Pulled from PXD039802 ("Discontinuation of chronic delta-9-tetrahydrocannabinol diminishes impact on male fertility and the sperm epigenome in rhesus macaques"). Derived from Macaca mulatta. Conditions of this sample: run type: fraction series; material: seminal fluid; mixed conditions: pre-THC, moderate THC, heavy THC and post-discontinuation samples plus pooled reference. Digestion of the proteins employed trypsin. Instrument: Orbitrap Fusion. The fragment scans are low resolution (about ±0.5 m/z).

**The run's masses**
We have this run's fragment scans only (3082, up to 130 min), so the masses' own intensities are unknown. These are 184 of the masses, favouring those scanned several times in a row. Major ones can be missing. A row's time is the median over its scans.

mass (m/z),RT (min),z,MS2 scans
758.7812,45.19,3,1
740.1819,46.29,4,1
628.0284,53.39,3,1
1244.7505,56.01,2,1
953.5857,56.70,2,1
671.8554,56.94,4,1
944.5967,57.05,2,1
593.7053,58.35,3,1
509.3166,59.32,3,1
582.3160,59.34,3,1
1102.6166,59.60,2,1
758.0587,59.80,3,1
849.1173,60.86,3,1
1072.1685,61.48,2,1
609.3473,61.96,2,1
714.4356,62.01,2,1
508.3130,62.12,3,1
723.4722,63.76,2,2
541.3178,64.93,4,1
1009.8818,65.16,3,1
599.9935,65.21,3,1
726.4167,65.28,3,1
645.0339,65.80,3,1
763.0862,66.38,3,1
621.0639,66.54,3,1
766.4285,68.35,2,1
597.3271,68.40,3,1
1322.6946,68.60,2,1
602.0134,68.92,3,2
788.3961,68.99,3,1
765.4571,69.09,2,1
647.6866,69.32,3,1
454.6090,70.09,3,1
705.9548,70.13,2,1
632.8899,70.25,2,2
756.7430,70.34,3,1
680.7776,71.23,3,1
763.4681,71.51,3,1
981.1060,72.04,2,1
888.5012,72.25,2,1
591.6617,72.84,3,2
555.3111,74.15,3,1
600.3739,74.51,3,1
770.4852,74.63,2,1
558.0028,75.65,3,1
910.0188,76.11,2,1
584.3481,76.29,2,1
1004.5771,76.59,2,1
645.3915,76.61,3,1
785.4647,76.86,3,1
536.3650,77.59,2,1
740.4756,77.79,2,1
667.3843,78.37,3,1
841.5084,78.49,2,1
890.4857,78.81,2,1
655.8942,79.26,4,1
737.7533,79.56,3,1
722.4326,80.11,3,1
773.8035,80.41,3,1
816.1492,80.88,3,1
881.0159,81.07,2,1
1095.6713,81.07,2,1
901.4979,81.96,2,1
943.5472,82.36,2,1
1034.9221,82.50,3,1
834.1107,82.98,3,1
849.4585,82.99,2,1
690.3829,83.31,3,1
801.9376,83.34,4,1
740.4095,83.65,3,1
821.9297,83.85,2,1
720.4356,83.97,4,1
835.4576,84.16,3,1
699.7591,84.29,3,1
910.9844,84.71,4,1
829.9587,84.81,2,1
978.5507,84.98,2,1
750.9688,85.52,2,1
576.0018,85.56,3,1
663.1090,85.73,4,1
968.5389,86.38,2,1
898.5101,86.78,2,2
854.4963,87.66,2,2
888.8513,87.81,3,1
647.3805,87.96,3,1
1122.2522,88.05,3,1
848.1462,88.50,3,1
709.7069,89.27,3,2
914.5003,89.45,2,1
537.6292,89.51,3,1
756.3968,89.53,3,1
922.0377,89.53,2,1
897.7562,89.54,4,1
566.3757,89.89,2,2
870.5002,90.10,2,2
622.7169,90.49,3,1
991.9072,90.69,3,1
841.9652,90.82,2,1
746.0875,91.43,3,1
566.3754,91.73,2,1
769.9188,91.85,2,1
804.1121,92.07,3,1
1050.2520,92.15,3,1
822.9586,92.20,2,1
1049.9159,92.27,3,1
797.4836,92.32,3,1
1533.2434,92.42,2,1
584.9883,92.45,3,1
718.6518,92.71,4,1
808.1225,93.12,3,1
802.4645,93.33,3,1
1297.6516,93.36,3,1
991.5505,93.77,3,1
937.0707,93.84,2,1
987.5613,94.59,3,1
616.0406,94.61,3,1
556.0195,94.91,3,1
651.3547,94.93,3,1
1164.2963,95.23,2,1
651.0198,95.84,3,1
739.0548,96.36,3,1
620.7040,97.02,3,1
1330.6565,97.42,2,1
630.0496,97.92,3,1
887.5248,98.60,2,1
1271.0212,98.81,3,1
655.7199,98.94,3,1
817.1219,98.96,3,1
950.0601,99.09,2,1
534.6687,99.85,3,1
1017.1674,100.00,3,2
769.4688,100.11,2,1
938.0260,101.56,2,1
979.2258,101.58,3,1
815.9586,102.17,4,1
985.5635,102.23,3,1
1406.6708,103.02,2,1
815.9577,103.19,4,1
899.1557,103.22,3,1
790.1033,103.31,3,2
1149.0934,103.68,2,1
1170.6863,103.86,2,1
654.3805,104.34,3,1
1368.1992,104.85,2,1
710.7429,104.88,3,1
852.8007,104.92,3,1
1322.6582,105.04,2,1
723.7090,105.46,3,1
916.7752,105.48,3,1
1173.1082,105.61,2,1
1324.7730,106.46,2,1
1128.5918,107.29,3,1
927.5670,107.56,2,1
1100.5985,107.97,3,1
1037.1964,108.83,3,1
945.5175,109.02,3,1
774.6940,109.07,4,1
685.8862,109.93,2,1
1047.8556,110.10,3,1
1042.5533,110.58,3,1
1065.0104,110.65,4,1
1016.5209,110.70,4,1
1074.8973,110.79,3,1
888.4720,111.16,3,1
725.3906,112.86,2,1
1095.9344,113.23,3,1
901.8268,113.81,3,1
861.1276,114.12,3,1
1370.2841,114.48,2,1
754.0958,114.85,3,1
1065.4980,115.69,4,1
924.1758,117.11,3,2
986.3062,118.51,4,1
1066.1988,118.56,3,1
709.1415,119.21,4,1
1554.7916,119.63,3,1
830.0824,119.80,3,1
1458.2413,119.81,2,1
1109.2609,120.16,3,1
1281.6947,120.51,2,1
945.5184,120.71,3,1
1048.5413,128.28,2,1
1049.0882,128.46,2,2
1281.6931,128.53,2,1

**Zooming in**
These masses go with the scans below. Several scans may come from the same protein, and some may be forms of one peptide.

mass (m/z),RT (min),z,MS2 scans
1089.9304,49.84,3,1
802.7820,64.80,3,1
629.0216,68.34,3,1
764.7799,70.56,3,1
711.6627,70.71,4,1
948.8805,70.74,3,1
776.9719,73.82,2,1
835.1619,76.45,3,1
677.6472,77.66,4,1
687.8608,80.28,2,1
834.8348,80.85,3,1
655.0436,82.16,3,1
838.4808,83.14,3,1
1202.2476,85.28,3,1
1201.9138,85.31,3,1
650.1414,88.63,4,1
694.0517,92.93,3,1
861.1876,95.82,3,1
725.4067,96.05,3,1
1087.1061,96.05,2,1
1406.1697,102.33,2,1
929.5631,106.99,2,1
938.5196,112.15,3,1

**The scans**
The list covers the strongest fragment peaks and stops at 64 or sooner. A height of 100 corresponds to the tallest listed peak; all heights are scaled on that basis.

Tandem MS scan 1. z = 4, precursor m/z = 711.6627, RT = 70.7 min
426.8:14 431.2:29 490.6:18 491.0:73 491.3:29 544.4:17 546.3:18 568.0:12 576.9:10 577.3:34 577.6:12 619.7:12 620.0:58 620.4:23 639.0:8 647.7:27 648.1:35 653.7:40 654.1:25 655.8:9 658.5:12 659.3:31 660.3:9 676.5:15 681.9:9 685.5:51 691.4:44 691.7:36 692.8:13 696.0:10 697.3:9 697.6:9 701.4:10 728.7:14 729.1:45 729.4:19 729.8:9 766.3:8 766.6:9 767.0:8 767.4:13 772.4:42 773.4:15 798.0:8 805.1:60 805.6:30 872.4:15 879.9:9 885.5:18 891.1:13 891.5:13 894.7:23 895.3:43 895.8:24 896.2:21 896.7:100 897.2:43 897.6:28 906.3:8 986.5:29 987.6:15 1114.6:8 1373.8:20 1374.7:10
Fragment ions:
  431.2 y3+ +QQR
  546.3 y4+ +D
  659.3 y5+ +L
  772.4 y6+ +L
  885.5 y7+ +L
  986.5 y8+ +T
  1114.6 y9+ +Q
  1373.8 y11+ +C[Carbamidomethyl]V
  426.8 b2++ +[TMTpro]-K[TMTpro]D
  620.0 b8+++
  653.7 b9+++ +T
  691.4 b10+++ +L
  729.1 b11+++ +L
  767.0 b12+++ +L
  805.1 b13+++ +D
  660.3 y5+ 13C
  773.4 y6+ 13C
  987.6 y8+ 13C
  1374.7 y11+ 13C
Proposed peptides:
  [TMTpro]-K[TMTpro]DK[TMTpro]ADC[Carbamidomethyl]VQTLLLDQQR [secure]
Protein: Serotransferrin (TF, F7DHR8)

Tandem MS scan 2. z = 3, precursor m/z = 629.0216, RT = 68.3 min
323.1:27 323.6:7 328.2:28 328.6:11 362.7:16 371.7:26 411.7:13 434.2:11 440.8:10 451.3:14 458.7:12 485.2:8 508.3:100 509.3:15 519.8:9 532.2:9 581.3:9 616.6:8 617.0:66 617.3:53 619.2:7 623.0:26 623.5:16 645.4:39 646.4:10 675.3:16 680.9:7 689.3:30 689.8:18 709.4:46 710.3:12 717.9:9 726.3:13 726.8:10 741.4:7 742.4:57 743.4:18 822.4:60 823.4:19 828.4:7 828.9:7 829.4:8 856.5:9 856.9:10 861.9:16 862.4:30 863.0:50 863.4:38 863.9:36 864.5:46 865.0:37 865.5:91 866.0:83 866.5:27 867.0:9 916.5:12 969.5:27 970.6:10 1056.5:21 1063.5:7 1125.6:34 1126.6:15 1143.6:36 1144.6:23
Fragment ions:
  451.3 y1+ +K[TMTpro]
  508.3 y2+ +G
  645.4 y3+ +H
  323.1 y3++
  742.4 y4+ +P
  371.7 y4++
  829.4 y5+ +S
  916.5 y6+ +S
  458.7 y6++
  1063.5 y7+ +F
  532.2 y7++
  726.3 y10++ +FQL
  434.2 b1+ +[TMTpro]-E
  581.3 b2+ +F
  709.4 b3+ +Q
  822.4 b4+ +L
  969.5 b5+ +F
  485.2 b5++
  1056.5 b6+ +S
  1143.6 b7+ +S
  689.3 b9++ +PH
  519.8 b6-H2O++
  1125.6 b7-H2O+
  623.0 prec-H2O+++
  509.3 y2+ 13C
  646.4 y3+ 13C
  710.3 b3+ 13C
  743.4 y4+ 13C
  823.4 b4+ 13C
  970.6 b5+ 13C
  1126.6 b7-H2O+ 13C
  1144.6 b7+ 13C
Proposed peptides:
  [TMTpro]-EFQLFSSPHGK[TMTpro] [secure]
Protein: Serotransferrin (TF, F7DHR8)

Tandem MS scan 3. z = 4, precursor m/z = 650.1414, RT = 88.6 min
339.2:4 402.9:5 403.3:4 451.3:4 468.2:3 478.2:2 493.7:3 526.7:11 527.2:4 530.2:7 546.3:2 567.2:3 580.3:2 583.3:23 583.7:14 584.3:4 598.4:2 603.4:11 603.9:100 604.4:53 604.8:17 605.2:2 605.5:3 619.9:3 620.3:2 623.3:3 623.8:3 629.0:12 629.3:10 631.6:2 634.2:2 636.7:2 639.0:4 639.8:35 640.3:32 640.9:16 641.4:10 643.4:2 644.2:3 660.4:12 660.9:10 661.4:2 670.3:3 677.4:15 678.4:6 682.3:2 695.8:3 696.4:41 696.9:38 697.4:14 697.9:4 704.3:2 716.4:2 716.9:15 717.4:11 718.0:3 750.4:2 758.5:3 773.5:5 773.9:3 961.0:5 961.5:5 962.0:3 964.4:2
Fragment ions:
  451.3 y1+ +K[TMTpro]
  677.4 y3+ +PE
  603.9 y5++ +PK[TMTpro]
  716.9 y7++ +IL
  526.7 b7++
  583.3 b8++ +L
  639.8 b9++ +I
  696.4 b10++ +L
  961.0 b12++ +PK[TMTpro]
  660.4 y3-NH3+ or y6++
  678.4 y3+ 13C
Proposed peptides:
  [TMTpro]-GDDITM[Oxidation]VLILPK[TMTpro]PEK[TMTpro] [secure]
Protein: Antithrombin-III (SERPINC1, A0N066)

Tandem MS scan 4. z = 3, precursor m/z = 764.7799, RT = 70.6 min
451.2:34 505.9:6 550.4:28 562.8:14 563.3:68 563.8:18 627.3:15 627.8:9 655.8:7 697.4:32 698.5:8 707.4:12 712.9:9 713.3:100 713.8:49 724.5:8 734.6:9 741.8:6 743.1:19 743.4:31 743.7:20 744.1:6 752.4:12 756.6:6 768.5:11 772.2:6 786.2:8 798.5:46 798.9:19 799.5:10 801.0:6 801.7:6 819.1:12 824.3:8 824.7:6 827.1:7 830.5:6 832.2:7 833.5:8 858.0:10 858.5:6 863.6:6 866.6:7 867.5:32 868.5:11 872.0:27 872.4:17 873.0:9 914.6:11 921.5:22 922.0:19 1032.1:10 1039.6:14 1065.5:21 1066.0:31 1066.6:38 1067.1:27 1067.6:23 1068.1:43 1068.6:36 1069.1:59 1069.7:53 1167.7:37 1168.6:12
Fragment ions:
  451.2 y1+ +K[TMTpro]
  550.4 y2+ +V
  697.4 y3+ +F
  768.5 y4+ +A
  867.5 y5+ +V
  1039.6 y7+ +GD
  1167.7 y9+ +GA
  858.0 y11++ +K[TMTpro]D
  914.6 y12++ +L
  505.9 b3++ +[TMTpro]-C[Carbamidomethyl]LK[TMTpro]
  563.3 b4++ +D
  627.3 b6++ +GA
  655.8 b7++ +G
  713.3 b8++ +D
  798.5 b10++ +VA
  872.0 b11++ +F
  921.5 b12++ +V
  698.5 y3+ 13C
  868.5 y5+ 13C
  1168.6 y9+ 13C
Proposed peptides:
  [TMTpro]-C[Carbamidomethyl]LK[TMTpro]DGAGDVAFVK[TMTpro] [secure]
Protein: Serotransferrin (TF, F7DHR8)

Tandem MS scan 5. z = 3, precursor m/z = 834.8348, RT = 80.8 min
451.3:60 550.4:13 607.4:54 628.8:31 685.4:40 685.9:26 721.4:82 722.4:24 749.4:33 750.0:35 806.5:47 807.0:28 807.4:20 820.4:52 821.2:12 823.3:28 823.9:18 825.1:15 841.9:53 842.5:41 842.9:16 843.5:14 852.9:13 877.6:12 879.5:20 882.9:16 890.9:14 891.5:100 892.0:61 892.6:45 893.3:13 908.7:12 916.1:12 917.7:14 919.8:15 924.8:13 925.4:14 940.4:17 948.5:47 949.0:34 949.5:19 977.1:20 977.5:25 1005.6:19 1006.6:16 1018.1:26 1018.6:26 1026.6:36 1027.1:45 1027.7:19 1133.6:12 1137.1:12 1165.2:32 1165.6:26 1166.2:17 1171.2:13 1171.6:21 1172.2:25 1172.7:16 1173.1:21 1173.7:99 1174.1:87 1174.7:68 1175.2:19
Fragment ions:
  451.3 y1+ +K[TMTpro]
  550.4 y2+ +V
  607.4 y3+ +G
  721.4 y4+ +N
  820.4 y5+ +V
  891.5 y6+ +A
  1005.6 y7+ +N
  1133.6 y8+ +Q
  628.8 b5++
  685.4 b6++ +I
  749.4 b7++ +Q
  806.5 b8++ +N
  841.9 b9++ +A
  948.5 b11++ +VN
  977.5 b12++ +G
  1027.1 b13++ +V
  722.4 y4+ 13C
Proposed peptides:
  [TMTpro]-YLNK[TMTpro]EIQNAVNGVK[TMTpro] [secure]
Protein: Clusterin (CLU, A0A5F7ZJ02)

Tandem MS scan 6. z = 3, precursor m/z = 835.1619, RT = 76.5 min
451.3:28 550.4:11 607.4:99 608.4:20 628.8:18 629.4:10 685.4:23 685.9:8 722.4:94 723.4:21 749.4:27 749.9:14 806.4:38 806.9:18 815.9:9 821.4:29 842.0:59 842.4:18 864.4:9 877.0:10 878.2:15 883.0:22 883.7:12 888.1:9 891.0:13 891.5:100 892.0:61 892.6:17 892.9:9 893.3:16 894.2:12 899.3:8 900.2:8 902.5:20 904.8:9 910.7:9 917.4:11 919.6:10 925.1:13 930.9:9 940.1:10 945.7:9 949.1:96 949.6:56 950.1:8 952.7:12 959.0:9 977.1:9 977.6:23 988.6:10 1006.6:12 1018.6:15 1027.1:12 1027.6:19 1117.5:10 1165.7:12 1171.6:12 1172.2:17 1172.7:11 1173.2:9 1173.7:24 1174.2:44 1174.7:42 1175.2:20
Against scan 5, the neutral mass is about 0.98 Da heavier. Shared peaks include that scan's b7++, b8++, b9++, b12++, b13++, y1+, y2+ and y3+.
Fragment ions:
  451.3 y1+ +K[TMTpro]
  550.4 y2+ +V
  607.4 y3+ +G
  722.4 y4+ +N[Deamidated]
  821.4 y5+ +V
  1006.6 y7+ +NA
  628.8 b5++
  749.4 b7++ +IQ
  806.4 b8++ +N
  842.0 b9++ +A
  891.5 b10++ +V
  949.1 b11++ +N[Deamidated]
  977.6 b12++ +G
  1027.1 b13++ +V
  608.4 y3+ 13C
  723.4 y4+ 13C
Proposed peptides:
  [TMTpro]-YLNK[TMTpro]EIQNAVN[Deamidated]GVK[TMTpro] [secure]
Protein: Clusterin (CLU, A0A5F7ZJ02)

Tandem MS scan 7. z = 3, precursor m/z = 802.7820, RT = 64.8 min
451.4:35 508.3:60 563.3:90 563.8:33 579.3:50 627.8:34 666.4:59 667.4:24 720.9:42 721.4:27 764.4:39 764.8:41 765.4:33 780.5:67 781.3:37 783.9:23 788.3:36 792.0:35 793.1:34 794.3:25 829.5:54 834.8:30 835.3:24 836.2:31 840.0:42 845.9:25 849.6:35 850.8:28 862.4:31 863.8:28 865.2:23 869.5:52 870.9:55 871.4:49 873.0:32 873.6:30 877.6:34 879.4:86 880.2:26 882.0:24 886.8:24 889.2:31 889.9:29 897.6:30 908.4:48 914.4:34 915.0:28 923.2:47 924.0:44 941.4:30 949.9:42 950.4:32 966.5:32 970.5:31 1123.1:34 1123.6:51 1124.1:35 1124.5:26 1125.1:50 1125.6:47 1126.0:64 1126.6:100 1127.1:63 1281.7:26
Fragment ions:
  451.4 y1+ +K[TMTpro]
  508.3 y2+ +G
  579.3 y3+ +A
  666.4 y4+ +S
  780.5 y5+ +N
  879.4 y6+ +V
  966.5 y7+ +S
  1281.7 y9+ +EW
  1125.6 b4+
  563.3 b4++
  627.8 b5++ +E
  720.9 b6++ +W
  764.8 b7++ +S
  870.9 b9++ +VN
  914.4 b10++ +S
  949.9 b11++ +A
  667.4 y4+ 13C
  781.3 y5+ 13C
Proposed peptides:
  [TMTpro]-LK[TMTpro]C[Carbamidomethyl]DEWSVNSAGK[TMTpro] [secure]
Protein: Serotransferrin (TF, F7DHR8)

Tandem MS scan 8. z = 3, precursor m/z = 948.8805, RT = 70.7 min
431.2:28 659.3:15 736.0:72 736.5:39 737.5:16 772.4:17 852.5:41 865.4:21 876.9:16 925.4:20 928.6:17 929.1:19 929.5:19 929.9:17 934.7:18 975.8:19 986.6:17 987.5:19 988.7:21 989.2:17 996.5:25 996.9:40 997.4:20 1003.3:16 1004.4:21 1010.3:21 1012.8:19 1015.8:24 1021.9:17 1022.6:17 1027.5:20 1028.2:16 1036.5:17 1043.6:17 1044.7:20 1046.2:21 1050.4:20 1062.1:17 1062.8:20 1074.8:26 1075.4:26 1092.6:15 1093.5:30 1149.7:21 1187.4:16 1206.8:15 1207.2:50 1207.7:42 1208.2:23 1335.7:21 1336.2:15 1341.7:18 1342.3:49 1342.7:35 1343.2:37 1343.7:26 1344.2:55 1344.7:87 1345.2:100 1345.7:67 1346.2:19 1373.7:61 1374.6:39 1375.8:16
Fragment ions:
  431.2 y3+ +QQR
  659.3 y5+ +LD
  772.4 y6+ +L
  986.6 y8+ +TL
  1373.7 y11+ +C[Carbamidomethyl]VQ
  996.9 y14++ +K[TMTpro]AD
  852.5 b2+ +[TMTpro]-K[TMTpro]D
  865.4 b7++
  929.5 b8++ +Q
  1036.5 b10++ +TL
  1093.5 b11++ +L
  1149.7 b12++ +L
  1207.2 b13++ +D
  1335.7 b15++ +QQ
  736.0 b5++ or y12-H2O++
  1374.6 y11+ 13C
Proposed peptides:
  [TMTpro]-K[TMTpro]DK[TMTpro]ADC[Carbamidomethyl]VQTLLLDQQR as its M+1 isotope [secure]
Protein: Serotransferrin (TF, F7DHR8)

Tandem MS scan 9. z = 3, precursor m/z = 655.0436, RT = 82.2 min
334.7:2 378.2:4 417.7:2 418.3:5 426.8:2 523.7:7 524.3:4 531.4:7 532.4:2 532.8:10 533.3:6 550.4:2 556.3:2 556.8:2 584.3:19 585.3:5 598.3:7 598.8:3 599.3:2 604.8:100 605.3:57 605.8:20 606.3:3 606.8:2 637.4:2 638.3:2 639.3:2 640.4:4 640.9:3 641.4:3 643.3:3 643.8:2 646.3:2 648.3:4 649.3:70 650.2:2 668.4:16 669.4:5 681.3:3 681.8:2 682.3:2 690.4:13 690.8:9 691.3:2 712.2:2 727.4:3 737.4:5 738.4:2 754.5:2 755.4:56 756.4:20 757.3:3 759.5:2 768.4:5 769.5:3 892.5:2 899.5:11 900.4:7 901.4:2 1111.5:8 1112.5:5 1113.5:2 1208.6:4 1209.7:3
Fragment ions:
  584.3 y5+
  768.4 y7+ +LA
  899.5 y8+ +M
  1111.5 y10+ +PD
  556.3 y10++
  1208.6 y11+ +P
  604.8 y11++
  648.3 y12++ +S
  418.3 b1+ +[TMTpro]-L
  531.4 b2+ +L
  668.4 b3+ +H
  755.4 b4+ +S
  378.2 b4++
  532.8 b7++ +PPD
  598.3 b8++ +M
  690.4 b10++ +LA
  639.3 y12-H2O++
  737.4 b4-H2O+
  523.7 b7-H2O++
  640.4 a3+
  649.3 prec-H2O+++
  532.4 b2+ 13C
  585.3 y5+ 13C
  669.4 b3+ 13C
  738.4 b4-H2O+ 13C
  756.4 b4+ 13C
  769.5 y7+ 13C
  900.4 y8+ 13C
  1112.5 y10+ 13C
  1209.7 y11+ 13C
Proposed peptides:
  [TMTpro]-LLHSPPDMLAPLAQR [secure]
Protein: Adhesion G-protein coupled receptor G2 (EGK_20311, A0A8J8Y8Z3)

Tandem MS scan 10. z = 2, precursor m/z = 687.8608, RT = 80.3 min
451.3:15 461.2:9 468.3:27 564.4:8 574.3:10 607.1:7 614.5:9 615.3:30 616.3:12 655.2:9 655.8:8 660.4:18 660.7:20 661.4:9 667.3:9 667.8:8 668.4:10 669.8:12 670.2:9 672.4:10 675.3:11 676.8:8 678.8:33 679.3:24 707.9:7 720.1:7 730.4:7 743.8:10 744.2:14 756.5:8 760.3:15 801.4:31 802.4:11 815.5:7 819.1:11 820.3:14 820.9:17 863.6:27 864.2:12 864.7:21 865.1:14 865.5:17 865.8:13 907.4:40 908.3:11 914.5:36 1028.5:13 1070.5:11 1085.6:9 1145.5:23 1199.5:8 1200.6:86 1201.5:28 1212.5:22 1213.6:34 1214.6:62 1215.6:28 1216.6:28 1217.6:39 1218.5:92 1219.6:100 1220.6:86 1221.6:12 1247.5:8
Fragment ions:
  461.2 y4+
  574.3 y5+ +I
  760.3 y6+ +W
  907.4 y7+ +F
  468.3 b1+ +[TMTpro]-Y
  615.3 b2+ +F
  801.4 b3+ +W
  914.5 b4+ +I
  1028.5 b5+ +N
  1085.6 b6+ +G
  1200.6 b7+ +D
  678.8 prec-H2O++
  616.3 b2+ 13C
  802.4 b3+ 13C
  908.3 y7+ 13C
  1201.5 b7+ 13C
Proposed peptides:
  [TMTpro]-YFWINGDR [secure]
Protein: Clusterin (CLU, A0A5F7ZJ02)

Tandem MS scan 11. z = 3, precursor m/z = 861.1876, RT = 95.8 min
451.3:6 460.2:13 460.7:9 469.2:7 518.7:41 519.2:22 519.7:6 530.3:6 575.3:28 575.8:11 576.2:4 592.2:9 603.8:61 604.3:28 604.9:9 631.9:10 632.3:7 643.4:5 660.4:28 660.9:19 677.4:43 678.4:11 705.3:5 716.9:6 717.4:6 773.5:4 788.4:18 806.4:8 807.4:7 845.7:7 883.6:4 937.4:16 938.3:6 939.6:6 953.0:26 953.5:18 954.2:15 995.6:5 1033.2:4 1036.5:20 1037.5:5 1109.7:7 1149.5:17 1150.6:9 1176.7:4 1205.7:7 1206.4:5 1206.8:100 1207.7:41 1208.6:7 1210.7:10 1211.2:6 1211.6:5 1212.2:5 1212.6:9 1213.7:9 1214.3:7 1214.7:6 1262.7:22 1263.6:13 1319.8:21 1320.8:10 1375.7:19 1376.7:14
Against scan 3, the neutral mass is about 16.00 Da lighter. Shared peaks include that scan's y1+, y3+, y5++ and y7++. Moved by the same mass, divided by the ion's charge: scan 3's b7++ to 518.7, b8++ to 575.3, b9++ to 631.9, b12++ to 953.0.
Fragment ions:
  451.3 y1+ +K[TMTpro]
  677.4 y3+ +PE
  1109.7 y4+ +K[TMTpro]
  1206.8 y5+ +P
  603.8 y5++
  1319.8 y6+ +L
  716.9 y7++ +I
  773.5 y8++ +L
  995.6 y12++
  592.2 b3+ +[TMTpro]-GDD
  705.3 b4+ +I
  806.4 b5+ +T
  937.4 b6+ +M
  1036.5 b7+ +V
  518.7 b7++
  1149.5 b8+ +L
  575.3 b8++
  1262.7 b9+ +I
  631.9 b9++
  1375.7 b10+ +L
  953.0 b12++ +PK[TMTpro]
  788.4 b5-H2O+
  660.4 y3-NH3+ or y6++
  678.4 y3+ 13C
  938.3 b6+ 13C
  1037.5 b7+ 13C
  1150.6 b8+ 13C
  1207.7 y5+ 13C
  1263.6 b9+ 13C
  1320.8 y6+ 13C
  1376.7 b10+ 13C
Proposed peptides:
  [TMTpro]-GDDITMVLILPK[TMTpro]PEK[TMTpro] [secure]
Protein: Antithrombin-III (SERPINC1, A0N066)

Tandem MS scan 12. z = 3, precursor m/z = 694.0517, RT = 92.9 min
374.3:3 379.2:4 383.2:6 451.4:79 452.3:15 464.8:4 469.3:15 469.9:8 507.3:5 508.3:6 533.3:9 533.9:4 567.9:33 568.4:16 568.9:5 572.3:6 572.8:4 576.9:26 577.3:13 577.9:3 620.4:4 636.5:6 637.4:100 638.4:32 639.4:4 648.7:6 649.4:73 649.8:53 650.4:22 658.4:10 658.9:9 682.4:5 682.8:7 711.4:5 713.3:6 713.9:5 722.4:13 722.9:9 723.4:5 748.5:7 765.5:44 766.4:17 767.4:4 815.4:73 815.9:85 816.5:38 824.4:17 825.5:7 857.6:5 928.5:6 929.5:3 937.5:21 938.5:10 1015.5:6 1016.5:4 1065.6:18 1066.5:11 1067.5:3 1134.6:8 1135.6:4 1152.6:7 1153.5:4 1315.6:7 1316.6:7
Fragment ions:
  451.4 y1+ +K[TMTpro]
  637.4 y2+ +W
  765.5 y3+ +Q
  383.2 y3++
  928.5 y4+ +Y
  464.8 y4++
  1015.5 y5+ +S
  508.3 y5++
  572.3 y6++ +Q
  711.4 b3+ +[TMTpro]-YNE
  824.4 b4+ +L
  937.5 b5+ +L
  469.3 b5++
  1065.6 b6+ +Q
  533.3 b6++
  1152.6 b7+ +S
  576.9 b7++
  1315.6 b8+ +Y
  658.4 b8++
  722.4 b9++ +Q
  815.9 b10++ +W
  748.5 y3-NH3+
  1134.6 b7-H2O+
  567.9 b7-H2O++
  649.4 b8-H2O++
  713.3 b9-H2O++
  452.3 y1+ 13C
  638.4 y2+ 13C
  766.4 y3+ 13C
  825.5 b4+ 13C
  929.5 y4+ 13C
  938.5 b5+ 13C
  1016.5 y5+ 13C
  1066.5 b6+ 13C
  1153.5 b7+ 13C
  1316.6 b8+ 13C
Proposed peptides:
  [TMTpro]-YNELLQSYQWK[TMTpro] [secure]
Protein: Clusterin (CLU, A0A5F7ZJ02)

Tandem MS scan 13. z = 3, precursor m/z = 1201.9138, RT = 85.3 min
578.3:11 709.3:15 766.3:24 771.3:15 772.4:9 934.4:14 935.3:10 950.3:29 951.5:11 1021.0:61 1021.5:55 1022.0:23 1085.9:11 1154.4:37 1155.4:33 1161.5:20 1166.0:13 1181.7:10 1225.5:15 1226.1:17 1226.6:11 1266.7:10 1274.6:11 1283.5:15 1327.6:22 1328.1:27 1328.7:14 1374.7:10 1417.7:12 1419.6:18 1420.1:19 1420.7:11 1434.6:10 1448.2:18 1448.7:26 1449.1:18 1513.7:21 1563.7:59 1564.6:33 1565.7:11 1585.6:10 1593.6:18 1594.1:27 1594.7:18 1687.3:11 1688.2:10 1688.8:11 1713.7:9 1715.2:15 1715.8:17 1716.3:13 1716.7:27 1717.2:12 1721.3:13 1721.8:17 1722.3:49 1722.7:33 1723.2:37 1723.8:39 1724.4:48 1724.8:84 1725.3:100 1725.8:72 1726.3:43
Fragment ions:
  771.3 y7+
  934.4 y8+ +Y
  1154.4 y10+ +GY
  1283.5 y11+ +E
  1715.8 y12+ +K[TMTpro]
  1021.0 y15++ +PNN
  1085.9 y16++ +E
  1166.0 y17++ +C[Carbamidomethyl]
  1328.1 y20++ +PNL
  1420.1 y22++ +PS
  1448.7 y23++ +G
  1513.7 y24++ +M
  1594.1 y25++ +C[Carbamidomethyl]
  578.3 b2+ +[TMTpro]-LC[Carbamidomethyl]
  709.3 b3+ +M
  766.3 b4+ +G
  950.3 b6+ +PS
  1161.5 b8+ +PN
  1274.6 b9+ +L
  1434.6 b10+ +C[Carbamidomethyl]
  1563.7 b11+ +E
  1225.5 b16++
  1715.2 b25++
  1417.7 b19++ or b10-NH3+
  772.4 y7+ 13C
  935.3 y8+ 13C
  951.5 b6+ 13C
  1155.4 y10+ 13C
  1564.6 b11+ 13C
Proposed peptides:
  [TMTpro]-LC[Carbamidomethyl]MGPSPNLC[Carbamidomethyl]EPNNK[TMTpro]EGYYGYTGAFR [secure]
Protein: Serotransferrin (TF, F7DHR8)

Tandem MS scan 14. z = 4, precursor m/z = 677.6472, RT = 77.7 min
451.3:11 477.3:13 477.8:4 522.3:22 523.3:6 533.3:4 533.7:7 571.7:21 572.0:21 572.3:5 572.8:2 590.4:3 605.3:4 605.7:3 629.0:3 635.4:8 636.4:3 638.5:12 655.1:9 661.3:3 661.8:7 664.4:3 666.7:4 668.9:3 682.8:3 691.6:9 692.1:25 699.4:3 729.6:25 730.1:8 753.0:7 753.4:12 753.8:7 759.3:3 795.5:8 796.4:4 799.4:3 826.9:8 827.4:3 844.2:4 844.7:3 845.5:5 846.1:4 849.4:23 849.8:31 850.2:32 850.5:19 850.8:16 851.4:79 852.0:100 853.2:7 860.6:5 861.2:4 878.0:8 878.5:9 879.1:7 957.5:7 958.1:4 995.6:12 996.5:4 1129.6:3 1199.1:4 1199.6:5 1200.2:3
Fragment ions:
  451.3 y1+ +K[TMTpro]
  522.3 y2+ +A
  635.4 y3+ +L
  795.5 y4+ +C[Carbamidomethyl]
  995.6 y6+ +TV
  691.6 y9++ +RDD
  878.5 y12++ +LLF
  477.3 b3++ +[TMTpro]-TK[TMTpro]D
  590.4 b5++ +LL
  799.4 b8++ +FRD
  572.0 b9+++ +D
  638.5 b11+++ +TV
  729.6 b13+++ +C[Carbamidomethyl]L
  753.4 b14+++ +A
  523.3 y2+ 13C
  636.4 y3+ 13C
  796.4 y4+ 13C
  996.5 y6+ 13C
Proposed peptides:
  [TMTpro]-TK[TMTpro]DLLFRDDTVC[Carbamidomethyl]LAK[TMTpro] [secure]
Protein: Serotransferrin (TF, F7DHR8)

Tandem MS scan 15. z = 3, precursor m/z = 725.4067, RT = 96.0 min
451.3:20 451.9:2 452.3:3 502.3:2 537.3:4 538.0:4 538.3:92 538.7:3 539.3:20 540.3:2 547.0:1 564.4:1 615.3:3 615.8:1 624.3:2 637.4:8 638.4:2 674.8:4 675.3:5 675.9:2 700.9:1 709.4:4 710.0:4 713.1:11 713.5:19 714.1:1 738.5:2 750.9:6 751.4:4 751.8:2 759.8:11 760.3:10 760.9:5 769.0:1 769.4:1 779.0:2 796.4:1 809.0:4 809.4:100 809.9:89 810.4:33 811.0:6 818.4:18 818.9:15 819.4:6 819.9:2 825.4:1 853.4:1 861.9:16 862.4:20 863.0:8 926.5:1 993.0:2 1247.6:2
Fragment ions:
  451.3 y1+ +K[TMTpro]
  538.3 y2+ +S
  637.4 y3+ +V
  738.5 y4+ +T
  1247.6 b8+
  624.3 b8++
  675.3 b9++ +T
  818.4 b12++ +STV
  862.4 b13++ +S
  615.3 b8-H2O++
  709.4 b10-H2O++
  759.8 b11-H2O++
  809.4 b12-H2O++
  638.4 y3+ 13C
Proposed peptides:
  [TMTpro]-LLDNWDSVTSTVSK[TMTpro] as its M+1 isotope [secure]
Protein: Apolipoprotein A-I (APOA1, F7FQM7)

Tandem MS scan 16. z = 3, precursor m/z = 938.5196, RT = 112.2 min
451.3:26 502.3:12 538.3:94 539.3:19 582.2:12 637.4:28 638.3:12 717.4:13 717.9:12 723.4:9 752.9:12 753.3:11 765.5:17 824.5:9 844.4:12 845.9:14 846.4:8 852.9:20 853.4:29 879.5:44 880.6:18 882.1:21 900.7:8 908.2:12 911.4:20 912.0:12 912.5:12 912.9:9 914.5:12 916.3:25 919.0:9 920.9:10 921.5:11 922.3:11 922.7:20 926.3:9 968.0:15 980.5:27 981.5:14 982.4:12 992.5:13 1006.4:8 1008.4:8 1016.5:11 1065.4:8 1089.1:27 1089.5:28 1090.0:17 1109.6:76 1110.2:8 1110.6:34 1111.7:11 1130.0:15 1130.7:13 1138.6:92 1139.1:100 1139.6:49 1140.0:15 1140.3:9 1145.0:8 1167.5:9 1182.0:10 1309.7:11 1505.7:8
Fragment ions:
  451.3 y1+ +K[TMTpro]
  538.3 y2+ +S
  637.4 y3+ +V
  765.5 y4+ +Q
  879.5 y5+ +N
  992.5 y6+ +I
  1309.7 y9+ +GEM
  852.9 y13++
  723.4 b4+
  980.5 b7+ +GSL
  1109.6 b8+ +E
  717.4 b11++ +PNL
  752.9 b12++ +A
  845.9 b14++ +GE
  911.4 b15++ +M
  968.0 b16++ +I
  1089.5 b18++ +NQ
  1138.6 b19++ +V
  1182.0 b20++ +S
  1008.4 y16-H2O++
  539.3 y2+ 13C
  638.3 y3+ 13C
  880.6 y5+ 13C
  981.5 b7+ 13C
Proposed peptides:
  [TMTpro]-ALSFGSLEPNLAGEMINQVSK[TMTpro] [secure]
Protein: Adhesion G-protein coupled receptor G2 (EGK_20311, A0A8J8Y8Z3)

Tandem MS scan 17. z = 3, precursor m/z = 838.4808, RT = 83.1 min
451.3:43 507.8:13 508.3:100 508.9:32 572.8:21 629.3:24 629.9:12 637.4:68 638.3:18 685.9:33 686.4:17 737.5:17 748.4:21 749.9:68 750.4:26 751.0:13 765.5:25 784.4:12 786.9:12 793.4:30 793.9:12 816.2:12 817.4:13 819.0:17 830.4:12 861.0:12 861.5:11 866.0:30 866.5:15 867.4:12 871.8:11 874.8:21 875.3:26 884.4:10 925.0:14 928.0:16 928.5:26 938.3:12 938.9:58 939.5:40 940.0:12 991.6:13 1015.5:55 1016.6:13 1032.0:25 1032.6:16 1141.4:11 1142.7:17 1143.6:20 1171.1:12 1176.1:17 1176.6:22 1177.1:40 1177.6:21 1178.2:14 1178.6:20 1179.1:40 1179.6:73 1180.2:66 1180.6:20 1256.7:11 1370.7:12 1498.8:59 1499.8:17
Compared with scan 12, the neutral mass is about 433.29 Da heavier. The peaks in common include scan 12's y1+, y2+, y3+, y4+ and y5+. Shifted by that mass, divided by the ion's charge: that scan's b6+ to 1498.8 (b7+ here), b6++ to 749.9 (b7++ here), b7++ to 793.4 (b8++ here), b8++ to 874.8 (b9++ here), b9++ to 938.9 (b10++ here).
Fragment ions:
  451.3 y1+ +K[TMTpro]
  637.4 y2+ +W
  765.5 y3+ +Q
  928.5 y4+ +Y
  1015.5 y5+ +S
  1370.7 y8+ +LLQ[Deamidated]
  737.5 b1+ +[TMTpro]-K[TMTpro]
  507.8 b3++ +YN
  1143.6 b4+ +E
  1256.7 b5+ +L
  1498.8 b7+ +LQ[Deamidated]
  749.9 b7++
  793.4 b8++ +S
  874.8 b9++ +Y
  938.9 b10++ +Q
  1032.0 b11++ +W
  748.4 y3-NH3+
  784.4 b8-H2O++
  866.0 b9-H2O++
  572.8 y6++ or b4++
  629.3 y7++ or b5++
  685.9 y8++ or b6++
  638.3 y2+ 13C
  1016.6 y5+ 13C
Proposed peptides:
  [TMTpro]-K[TMTpro]YNELLQ[Deamidated]SYQWK[TMTpro] [favoured]
Protein: Clusterin (CLU, A0A5F7ZJ02), if the peptide is right

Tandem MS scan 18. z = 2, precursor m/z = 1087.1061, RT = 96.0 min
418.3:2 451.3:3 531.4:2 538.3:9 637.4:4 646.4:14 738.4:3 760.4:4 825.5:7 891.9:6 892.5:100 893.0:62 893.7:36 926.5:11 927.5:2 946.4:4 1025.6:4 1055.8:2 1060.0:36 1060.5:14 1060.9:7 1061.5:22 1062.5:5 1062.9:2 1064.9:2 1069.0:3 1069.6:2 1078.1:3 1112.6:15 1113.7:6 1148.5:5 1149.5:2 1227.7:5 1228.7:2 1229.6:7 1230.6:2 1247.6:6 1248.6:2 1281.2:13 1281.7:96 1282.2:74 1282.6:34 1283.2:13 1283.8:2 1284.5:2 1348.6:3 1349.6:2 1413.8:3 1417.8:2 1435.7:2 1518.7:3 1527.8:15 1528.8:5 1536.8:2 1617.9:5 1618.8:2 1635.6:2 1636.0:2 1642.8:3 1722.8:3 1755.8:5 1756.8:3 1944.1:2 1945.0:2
Fragment ions:
  451.3 y1+ +K[TMTpro]
  538.3 y2+ +S
  637.4 y3+ +V
  738.4 y4+ +T
  825.5 y5+ +S
  926.5 y6+ +T
  1025.6 y7+ +V
  1112.6 y8+ +S
  1227.7 y9+ +D
  1413.8 y10+ +W
  1527.8 y11+ +N
  1642.8 y12+ +D
  1755.8 y13+ +L
  418.3 b1+ +[TMTpro]-L
  531.4 b2+ +L
  646.4 b3+ +D
  760.4 b4+ +N
  946.4 b5+ +W
  1061.5 b6+ +D
  1148.5 b7+ +S
  1247.6 b8+ +V
  1348.6 b9+ +T
  1435.7 b10+ +S
  1536.8 b11+ +T
  1722.8 b13+ +VS
  1229.6 b8-H2O+
  1417.8 b10-H2O+
  1518.7 b11-H2O+
  1617.9 b12-H2O+
  1078.1 prec-H2O++
  927.5 y6+ 13C
  1062.5 b6+ 13C
  1113.7 y8+ 13C
  1149.5 b7+ 13C
  1228.7 y9+ 13C
  1248.6 b8+ 13C
  1349.6 b9+ 13C
  1528.8 y11+ 13C
  1756.8 y13+ 13C
Proposed peptides:
  [TMTpro]-LLDNWDSVTSTVSK[TMTpro] [secure]
Protein: Apolipoprotein A-I (APOA1, F7FQM7)

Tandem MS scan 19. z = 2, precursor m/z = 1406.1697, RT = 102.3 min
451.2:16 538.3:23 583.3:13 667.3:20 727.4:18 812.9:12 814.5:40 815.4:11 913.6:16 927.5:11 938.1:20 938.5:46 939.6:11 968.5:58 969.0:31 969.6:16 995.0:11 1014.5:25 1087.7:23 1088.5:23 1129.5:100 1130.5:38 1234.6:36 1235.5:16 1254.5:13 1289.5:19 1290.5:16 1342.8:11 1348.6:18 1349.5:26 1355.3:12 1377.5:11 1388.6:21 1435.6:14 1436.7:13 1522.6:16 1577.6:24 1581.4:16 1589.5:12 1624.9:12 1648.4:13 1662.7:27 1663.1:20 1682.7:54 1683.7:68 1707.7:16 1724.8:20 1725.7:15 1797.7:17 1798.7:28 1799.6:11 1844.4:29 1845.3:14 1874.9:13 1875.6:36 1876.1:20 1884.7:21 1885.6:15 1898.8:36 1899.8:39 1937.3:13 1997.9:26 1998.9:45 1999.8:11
Fragment ions:
  451.2 y1+ +K[TMTpro]
  538.3 y2+ +S
  667.3 y3+ +E
  814.5 y4+ +F
  927.5 y5+ +L
  1087.7 y6+ +C[Carbamidomethyl]
  1234.6 y7+ +F
  1348.6 y8+ +N
  1435.6 y9+ +S
  1522.6 y10+ +S
  1682.7 y11+ +C[Carbamidomethyl]
  1797.7 y12+ +D
  1898.8 y13+ +T
  583.3 b2+ +[TMTpro]-MF
  727.4 b4+ +GS
  913.6 b6+ +SV
  1014.5 b7+ +T
  1129.5 b8+ +D
  1289.5 b9+ +C[Carbamidomethyl]
  1577.6 b12+ +SSN
  1724.8 b13+ +F
  1884.7 b14+ +C[Carbamidomethyl]
  1707.7 b13-NH3+
  1997.9 y14+ or b15+
  815.4 y4+ 13C
  1130.5 b8+ 13C
  1235.5 y7+ 13C
  1290.5 b9+ 13C
  1436.7 y9+ 13C
  1683.7 y11+ 13C
  1725.7 b13+ 13C
  1885.6 b14+ 13C
  1899.8 y13+ 13C
Proposed peptides:
  [TMTpro]-MFGSSVTDC[Carbamidomethyl]SSNFC[Carbamidomethyl]LFESK[TMTpro] [secure]
Protein: Serotransferrin (TF, F7DHR8)

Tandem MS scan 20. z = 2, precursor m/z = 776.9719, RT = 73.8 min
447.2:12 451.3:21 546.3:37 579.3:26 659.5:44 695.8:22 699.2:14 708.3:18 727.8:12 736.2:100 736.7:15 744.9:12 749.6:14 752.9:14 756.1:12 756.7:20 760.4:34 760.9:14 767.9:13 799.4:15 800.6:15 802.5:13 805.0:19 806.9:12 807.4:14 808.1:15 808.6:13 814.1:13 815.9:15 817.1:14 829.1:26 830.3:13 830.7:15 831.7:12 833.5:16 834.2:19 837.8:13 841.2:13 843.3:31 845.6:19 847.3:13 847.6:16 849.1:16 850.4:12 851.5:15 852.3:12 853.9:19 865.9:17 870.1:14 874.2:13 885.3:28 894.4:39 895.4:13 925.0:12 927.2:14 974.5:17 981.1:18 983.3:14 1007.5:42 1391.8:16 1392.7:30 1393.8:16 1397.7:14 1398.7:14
Fragment ions:
  451.3 y1+ +K[TMTpro]
  579.3 y2+ +Q
  708.3 y3+ +E
  894.4 y4+ +W
  1007.5 y5+ +L
  447.2 b2+ +[TMTpro]-AA
  546.3 b3+ +V
  659.5 b4+ +L
  845.6 b5+ +W
  974.5 b6+ +E
  767.9 prec-H2O++
  895.4 y4+ 13C
Proposed peptides:
  [TMTpro]-AAVLWEQK[TMTpro] [secure]
Protein: All-trans-retinol dehydrogenase [NAD(+)] ADH7 (EGK_15956, G7MTH6)

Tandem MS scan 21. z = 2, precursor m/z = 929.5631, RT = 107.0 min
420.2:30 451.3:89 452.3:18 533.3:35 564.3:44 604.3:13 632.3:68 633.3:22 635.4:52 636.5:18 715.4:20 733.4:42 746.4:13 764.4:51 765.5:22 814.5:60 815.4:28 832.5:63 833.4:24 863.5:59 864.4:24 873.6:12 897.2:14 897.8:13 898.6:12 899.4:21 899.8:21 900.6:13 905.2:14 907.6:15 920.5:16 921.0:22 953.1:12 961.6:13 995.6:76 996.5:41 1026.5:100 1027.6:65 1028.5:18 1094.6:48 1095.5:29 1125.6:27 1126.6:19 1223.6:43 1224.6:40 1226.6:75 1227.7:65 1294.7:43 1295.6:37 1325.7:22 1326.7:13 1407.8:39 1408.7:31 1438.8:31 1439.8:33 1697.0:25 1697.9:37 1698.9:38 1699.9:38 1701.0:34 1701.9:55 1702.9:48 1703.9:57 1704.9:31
Fragment ions:
  451.3 y1+ +K[TMTpro]
  564.3 y2+ +L
  635.4 y3+ +A
  764.4 y4+ +E
  863.5 y5+ +V
  1026.5 y6+ +Y
  1125.6 y7+ +V
  1226.6 y8+ +T
  1325.7 y9+ +V
  1438.8 y10+ +L
  420.2 b1+ +[TMTpro]-D
  533.3 b2+ +L
  632.3 b3+ +V
  733.4 b4+ +T
  832.5 b5+ +V
  995.6 b6+ +Y
  1094.6 b7+ +V
  1223.6 b8+ +E
  1294.7 b9+ +A
  1407.8 b10+ +L
  746.4 y4-H2O+
  715.4 b4-H2O+
  604.3 a3+
  920.5 prec-H2O++
  452.3 y1+ 13C
  633.3 b3+ 13C
  636.5 y3+ 13C
  765.5 y4+ 13C
  833.4 b5+ 13C
  864.4 y5+ 13C
  996.5 b6+ 13C
  1027.6 y6+ 13C
  1095.5 b7+ 13C
  1126.6 y7+ 13C
  1224.6 b8+ 13C
  1227.7 y8+ 13C
  1295.6 b9+ 13C
  1326.7 y9+ 13C
  1408.7 b10+ 13C
  1439.8 y10+ 13C
Proposed peptides:
  [TMTpro]-DLVTVYVEALK[TMTpro] [secure]
Protein: Apolipoprotein A-I (APOA1, F7FQM7)

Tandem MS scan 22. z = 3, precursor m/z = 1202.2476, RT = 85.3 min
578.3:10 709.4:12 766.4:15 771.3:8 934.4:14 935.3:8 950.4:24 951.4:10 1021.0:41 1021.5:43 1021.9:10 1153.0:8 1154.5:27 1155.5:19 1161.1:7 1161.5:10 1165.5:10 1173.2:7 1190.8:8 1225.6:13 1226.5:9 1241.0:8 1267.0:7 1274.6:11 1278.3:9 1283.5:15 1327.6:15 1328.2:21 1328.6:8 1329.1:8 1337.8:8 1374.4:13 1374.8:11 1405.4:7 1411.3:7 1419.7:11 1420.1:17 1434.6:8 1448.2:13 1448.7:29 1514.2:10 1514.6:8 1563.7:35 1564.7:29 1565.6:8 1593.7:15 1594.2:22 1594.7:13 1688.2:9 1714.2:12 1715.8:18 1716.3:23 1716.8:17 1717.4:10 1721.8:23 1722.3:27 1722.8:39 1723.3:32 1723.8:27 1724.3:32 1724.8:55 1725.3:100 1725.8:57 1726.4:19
Fragment ions:
  771.3 y7+
  934.4 y8+ +Y
  1154.5 y10+ +GY
  1283.5 y11+ +E
  1715.8 y12+ +K[TMTpro]
  1021.5 y15++ +PNN
  1165.5 y17++ +C[Carbamidomethyl]E
  1327.6 y20++ +PNL
  1420.1 y22++ +PS
  1448.2 y23++ +G
  1514.2 y24++ +M
  1594.2 y25++ +C[Carbamidomethyl]
  578.3 b2+ +[TMTpro]-LC[Carbamidomethyl]
  709.4 b3+ +M
  766.4 b4+ +G
  950.4 b6+ +PS
  1161.5 b8+ +PN
  1274.6 b9+ +L
  1434.6 b10+ +C[Carbamidomethyl]
  1563.7 b11+ +E
  1161.1 b15++
  1225.6 b16++ +E
  935.3 y8+ 13C
  951.4 b6+ 13C
  1155.5 y10+ 13C
  1564.7 b11+ 13C
Proposed peptides:
  [TMTpro]-LC[Carbamidomethyl]MGPSPNLC[Carbamidomethyl]EPNNK[TMTpro]EGYYGYTGAFR as its M+1 isotope [favoured]
Protein: Serotransferrin (TF, F7DHR8), if the peptide is right

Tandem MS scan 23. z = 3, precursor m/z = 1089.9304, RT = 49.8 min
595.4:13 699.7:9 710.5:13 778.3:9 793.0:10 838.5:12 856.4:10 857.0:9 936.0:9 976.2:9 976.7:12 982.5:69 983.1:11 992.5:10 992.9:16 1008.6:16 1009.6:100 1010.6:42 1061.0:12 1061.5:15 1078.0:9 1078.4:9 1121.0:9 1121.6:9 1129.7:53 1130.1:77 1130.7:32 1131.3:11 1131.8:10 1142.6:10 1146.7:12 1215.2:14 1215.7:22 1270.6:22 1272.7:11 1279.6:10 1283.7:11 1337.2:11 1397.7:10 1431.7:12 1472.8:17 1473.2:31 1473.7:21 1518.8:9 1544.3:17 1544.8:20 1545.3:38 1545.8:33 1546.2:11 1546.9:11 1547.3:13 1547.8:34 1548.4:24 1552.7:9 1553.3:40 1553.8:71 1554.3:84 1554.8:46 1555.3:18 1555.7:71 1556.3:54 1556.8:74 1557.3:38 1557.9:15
Fragment ions:
  1121.6 y11+
  1431.7 y14+ +RPG
  1518.8 y15+ +S
  1146.7 b19++
  1547.8 b27++
Proposed peptides:
  [TMTpro]-LRLVSAEGLPRPRSRPGSGGGGC[Carbamidomethyl]C[Carbamidomethyl]VVLR [outside chance]
  [TMTpro]-VLQLILSDPDSPEN[Deamidated]GPPYSFQITK[TMTpro] [outside chance]

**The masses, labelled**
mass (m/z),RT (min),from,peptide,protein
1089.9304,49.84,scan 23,[TMTpro]-LRLVSAEGLPRPRSRPGSGGGGC[Carbamidomethyl]C[Carbamidomethyl]VVLR (only a guess),-
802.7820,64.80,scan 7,[TMTpro]-LK[TMTpro]C[Carbamidomethyl]DEWSVNSAGK[TMTpro],Serotransferrin (F7DHR8)
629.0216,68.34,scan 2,[TMTpro]-EFQLFSSPHGK[TMTpro],Serotransferrin (F7DHR8)
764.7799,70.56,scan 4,[TMTpro]-C[Carbamidomethyl]LK[TMTpro]DGAGDVAFVK[TMTpro],Serotransferrin (F7DHR8)
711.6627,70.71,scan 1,[TMTpro]-K[TMTpro]DK[TMTpro]ADC[Carbamidomethyl]VQTLLLDQQR,Serotransferrin (F7DHR8)
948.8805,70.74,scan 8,[TMTpro]-K[TMTpro]DK[TMTpro]ADC[Carbamidomethyl]VQTLLLDQQR as its M+1 isotope,Serotransferrin (F7DHR8)
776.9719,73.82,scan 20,[TMTpro]-AAVLWEQK[TMTpro],All-trans-retinol dehydrogenase [NAD(+)] ADH7 (G7MTH6)
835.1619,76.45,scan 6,[TMTpro]-YLNK[TMTpro]EIQNAVN[Deamidated]GVK[TMTpro],CLU
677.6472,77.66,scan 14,[TMTpro]-TK[TMTpro]DLLFRDDTVC[Carbamidomethyl]LAK[TMTpro],Serotransferrin (F7DHR8)
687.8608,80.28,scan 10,[TMTpro]-YFWINGDR,CLU
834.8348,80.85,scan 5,[TMTpro]-YLNK[TMTpro]EIQNAVNGVK[TMTpro],CLU
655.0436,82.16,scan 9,[TMTpro]-LLHSPPDMLAPLAQR,Adhesion G-protein coupled receptor G2 (A0A8J8Y8Z3)
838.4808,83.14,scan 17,[TMTpro]-K[TMTpro]YNELLQ[Deamidated]SYQWK[TMTpro] (uncertain),"CLU, if the peptide is right"
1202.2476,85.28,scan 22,[TMTpro]-LC[Carbamidomethyl]MGPSPNLC[Carbamidomethyl]EPNNK[TMTpro]EGYYGYTGAFR as its M+1 isotope (uncertain),"Serotransferrin (F7DHR8), if the peptide is right"
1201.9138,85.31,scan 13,[TMTpro]-LC[Carbamidomethyl]MGPSPNLC[Carbamidomethyl]EPNNK[TMTpro]EGYYGYTGAFR,Serotransferrin (F7DHR8)
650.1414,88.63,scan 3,[TMTpro]-GDDITM[Oxidation]VLILPK[TMTpro]PEK[TMTpro],SERPINC1
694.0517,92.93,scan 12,[TMTpro]-YNELLQSYQWK[TMTpro],CLU
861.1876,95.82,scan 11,[TMTpro]-GDDITMVLILPK[TMTpro]PEK[TMTpro],SERPINC1
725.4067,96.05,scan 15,[TMTpro]-LLDNWDSVTSTVSK[TMTpro] as its M+1 isotope,APOA1
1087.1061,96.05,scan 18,[TMTpro]-LLDNWDSVTSTVSK[TMTpro],APOA1
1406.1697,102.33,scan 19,[TMTpro]-MFGSSVTDC[Carbamidomethyl]SSNFC[Carbamidomethyl]LFESK[TMTpro],Serotransferrin (F7DHR8)
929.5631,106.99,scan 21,[TMTpro]-DLVTVYVEALK[TMTpro],APOA1
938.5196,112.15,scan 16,[TMTpro]-ALSFGSLEPNLAGEMINQVSK[TMTpro],Adhesion G-protein coupled receptor G2 (A0A8J8Y8Z3)

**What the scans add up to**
- Scans 1, 2, 4, 7, 8, 13, 14 and 19: 7 peptides of Serotransferrin (TF, F7DHR8). These scans cover residues 213-225, 300-310, 372-384, 516-541 and 610-659 of its 698 residues. Scan 22 may belong here too.
- Scans 5, 6, 10 and 12: 3 peptides of Clusterin (CLU, A0A5F7ZJ02). These scans cover residues 81-94, 191-198 and 381-391 of its 489 residues. Scan 17 may belong here too.
- Scans 9 and 16: 2 peptides of Adhesion G-protein coupled receptor G2 (EGK_20311, A0A8J8Y8Z3). These scans cover residues 387-422 of its 1017 residues.
- Scans 15, 18 and 21: 2 peptides of Apolipoprotein A-I (APOA1, F7FQM7). These scans cover residues 37-47 and 70-83 of its 267 residues.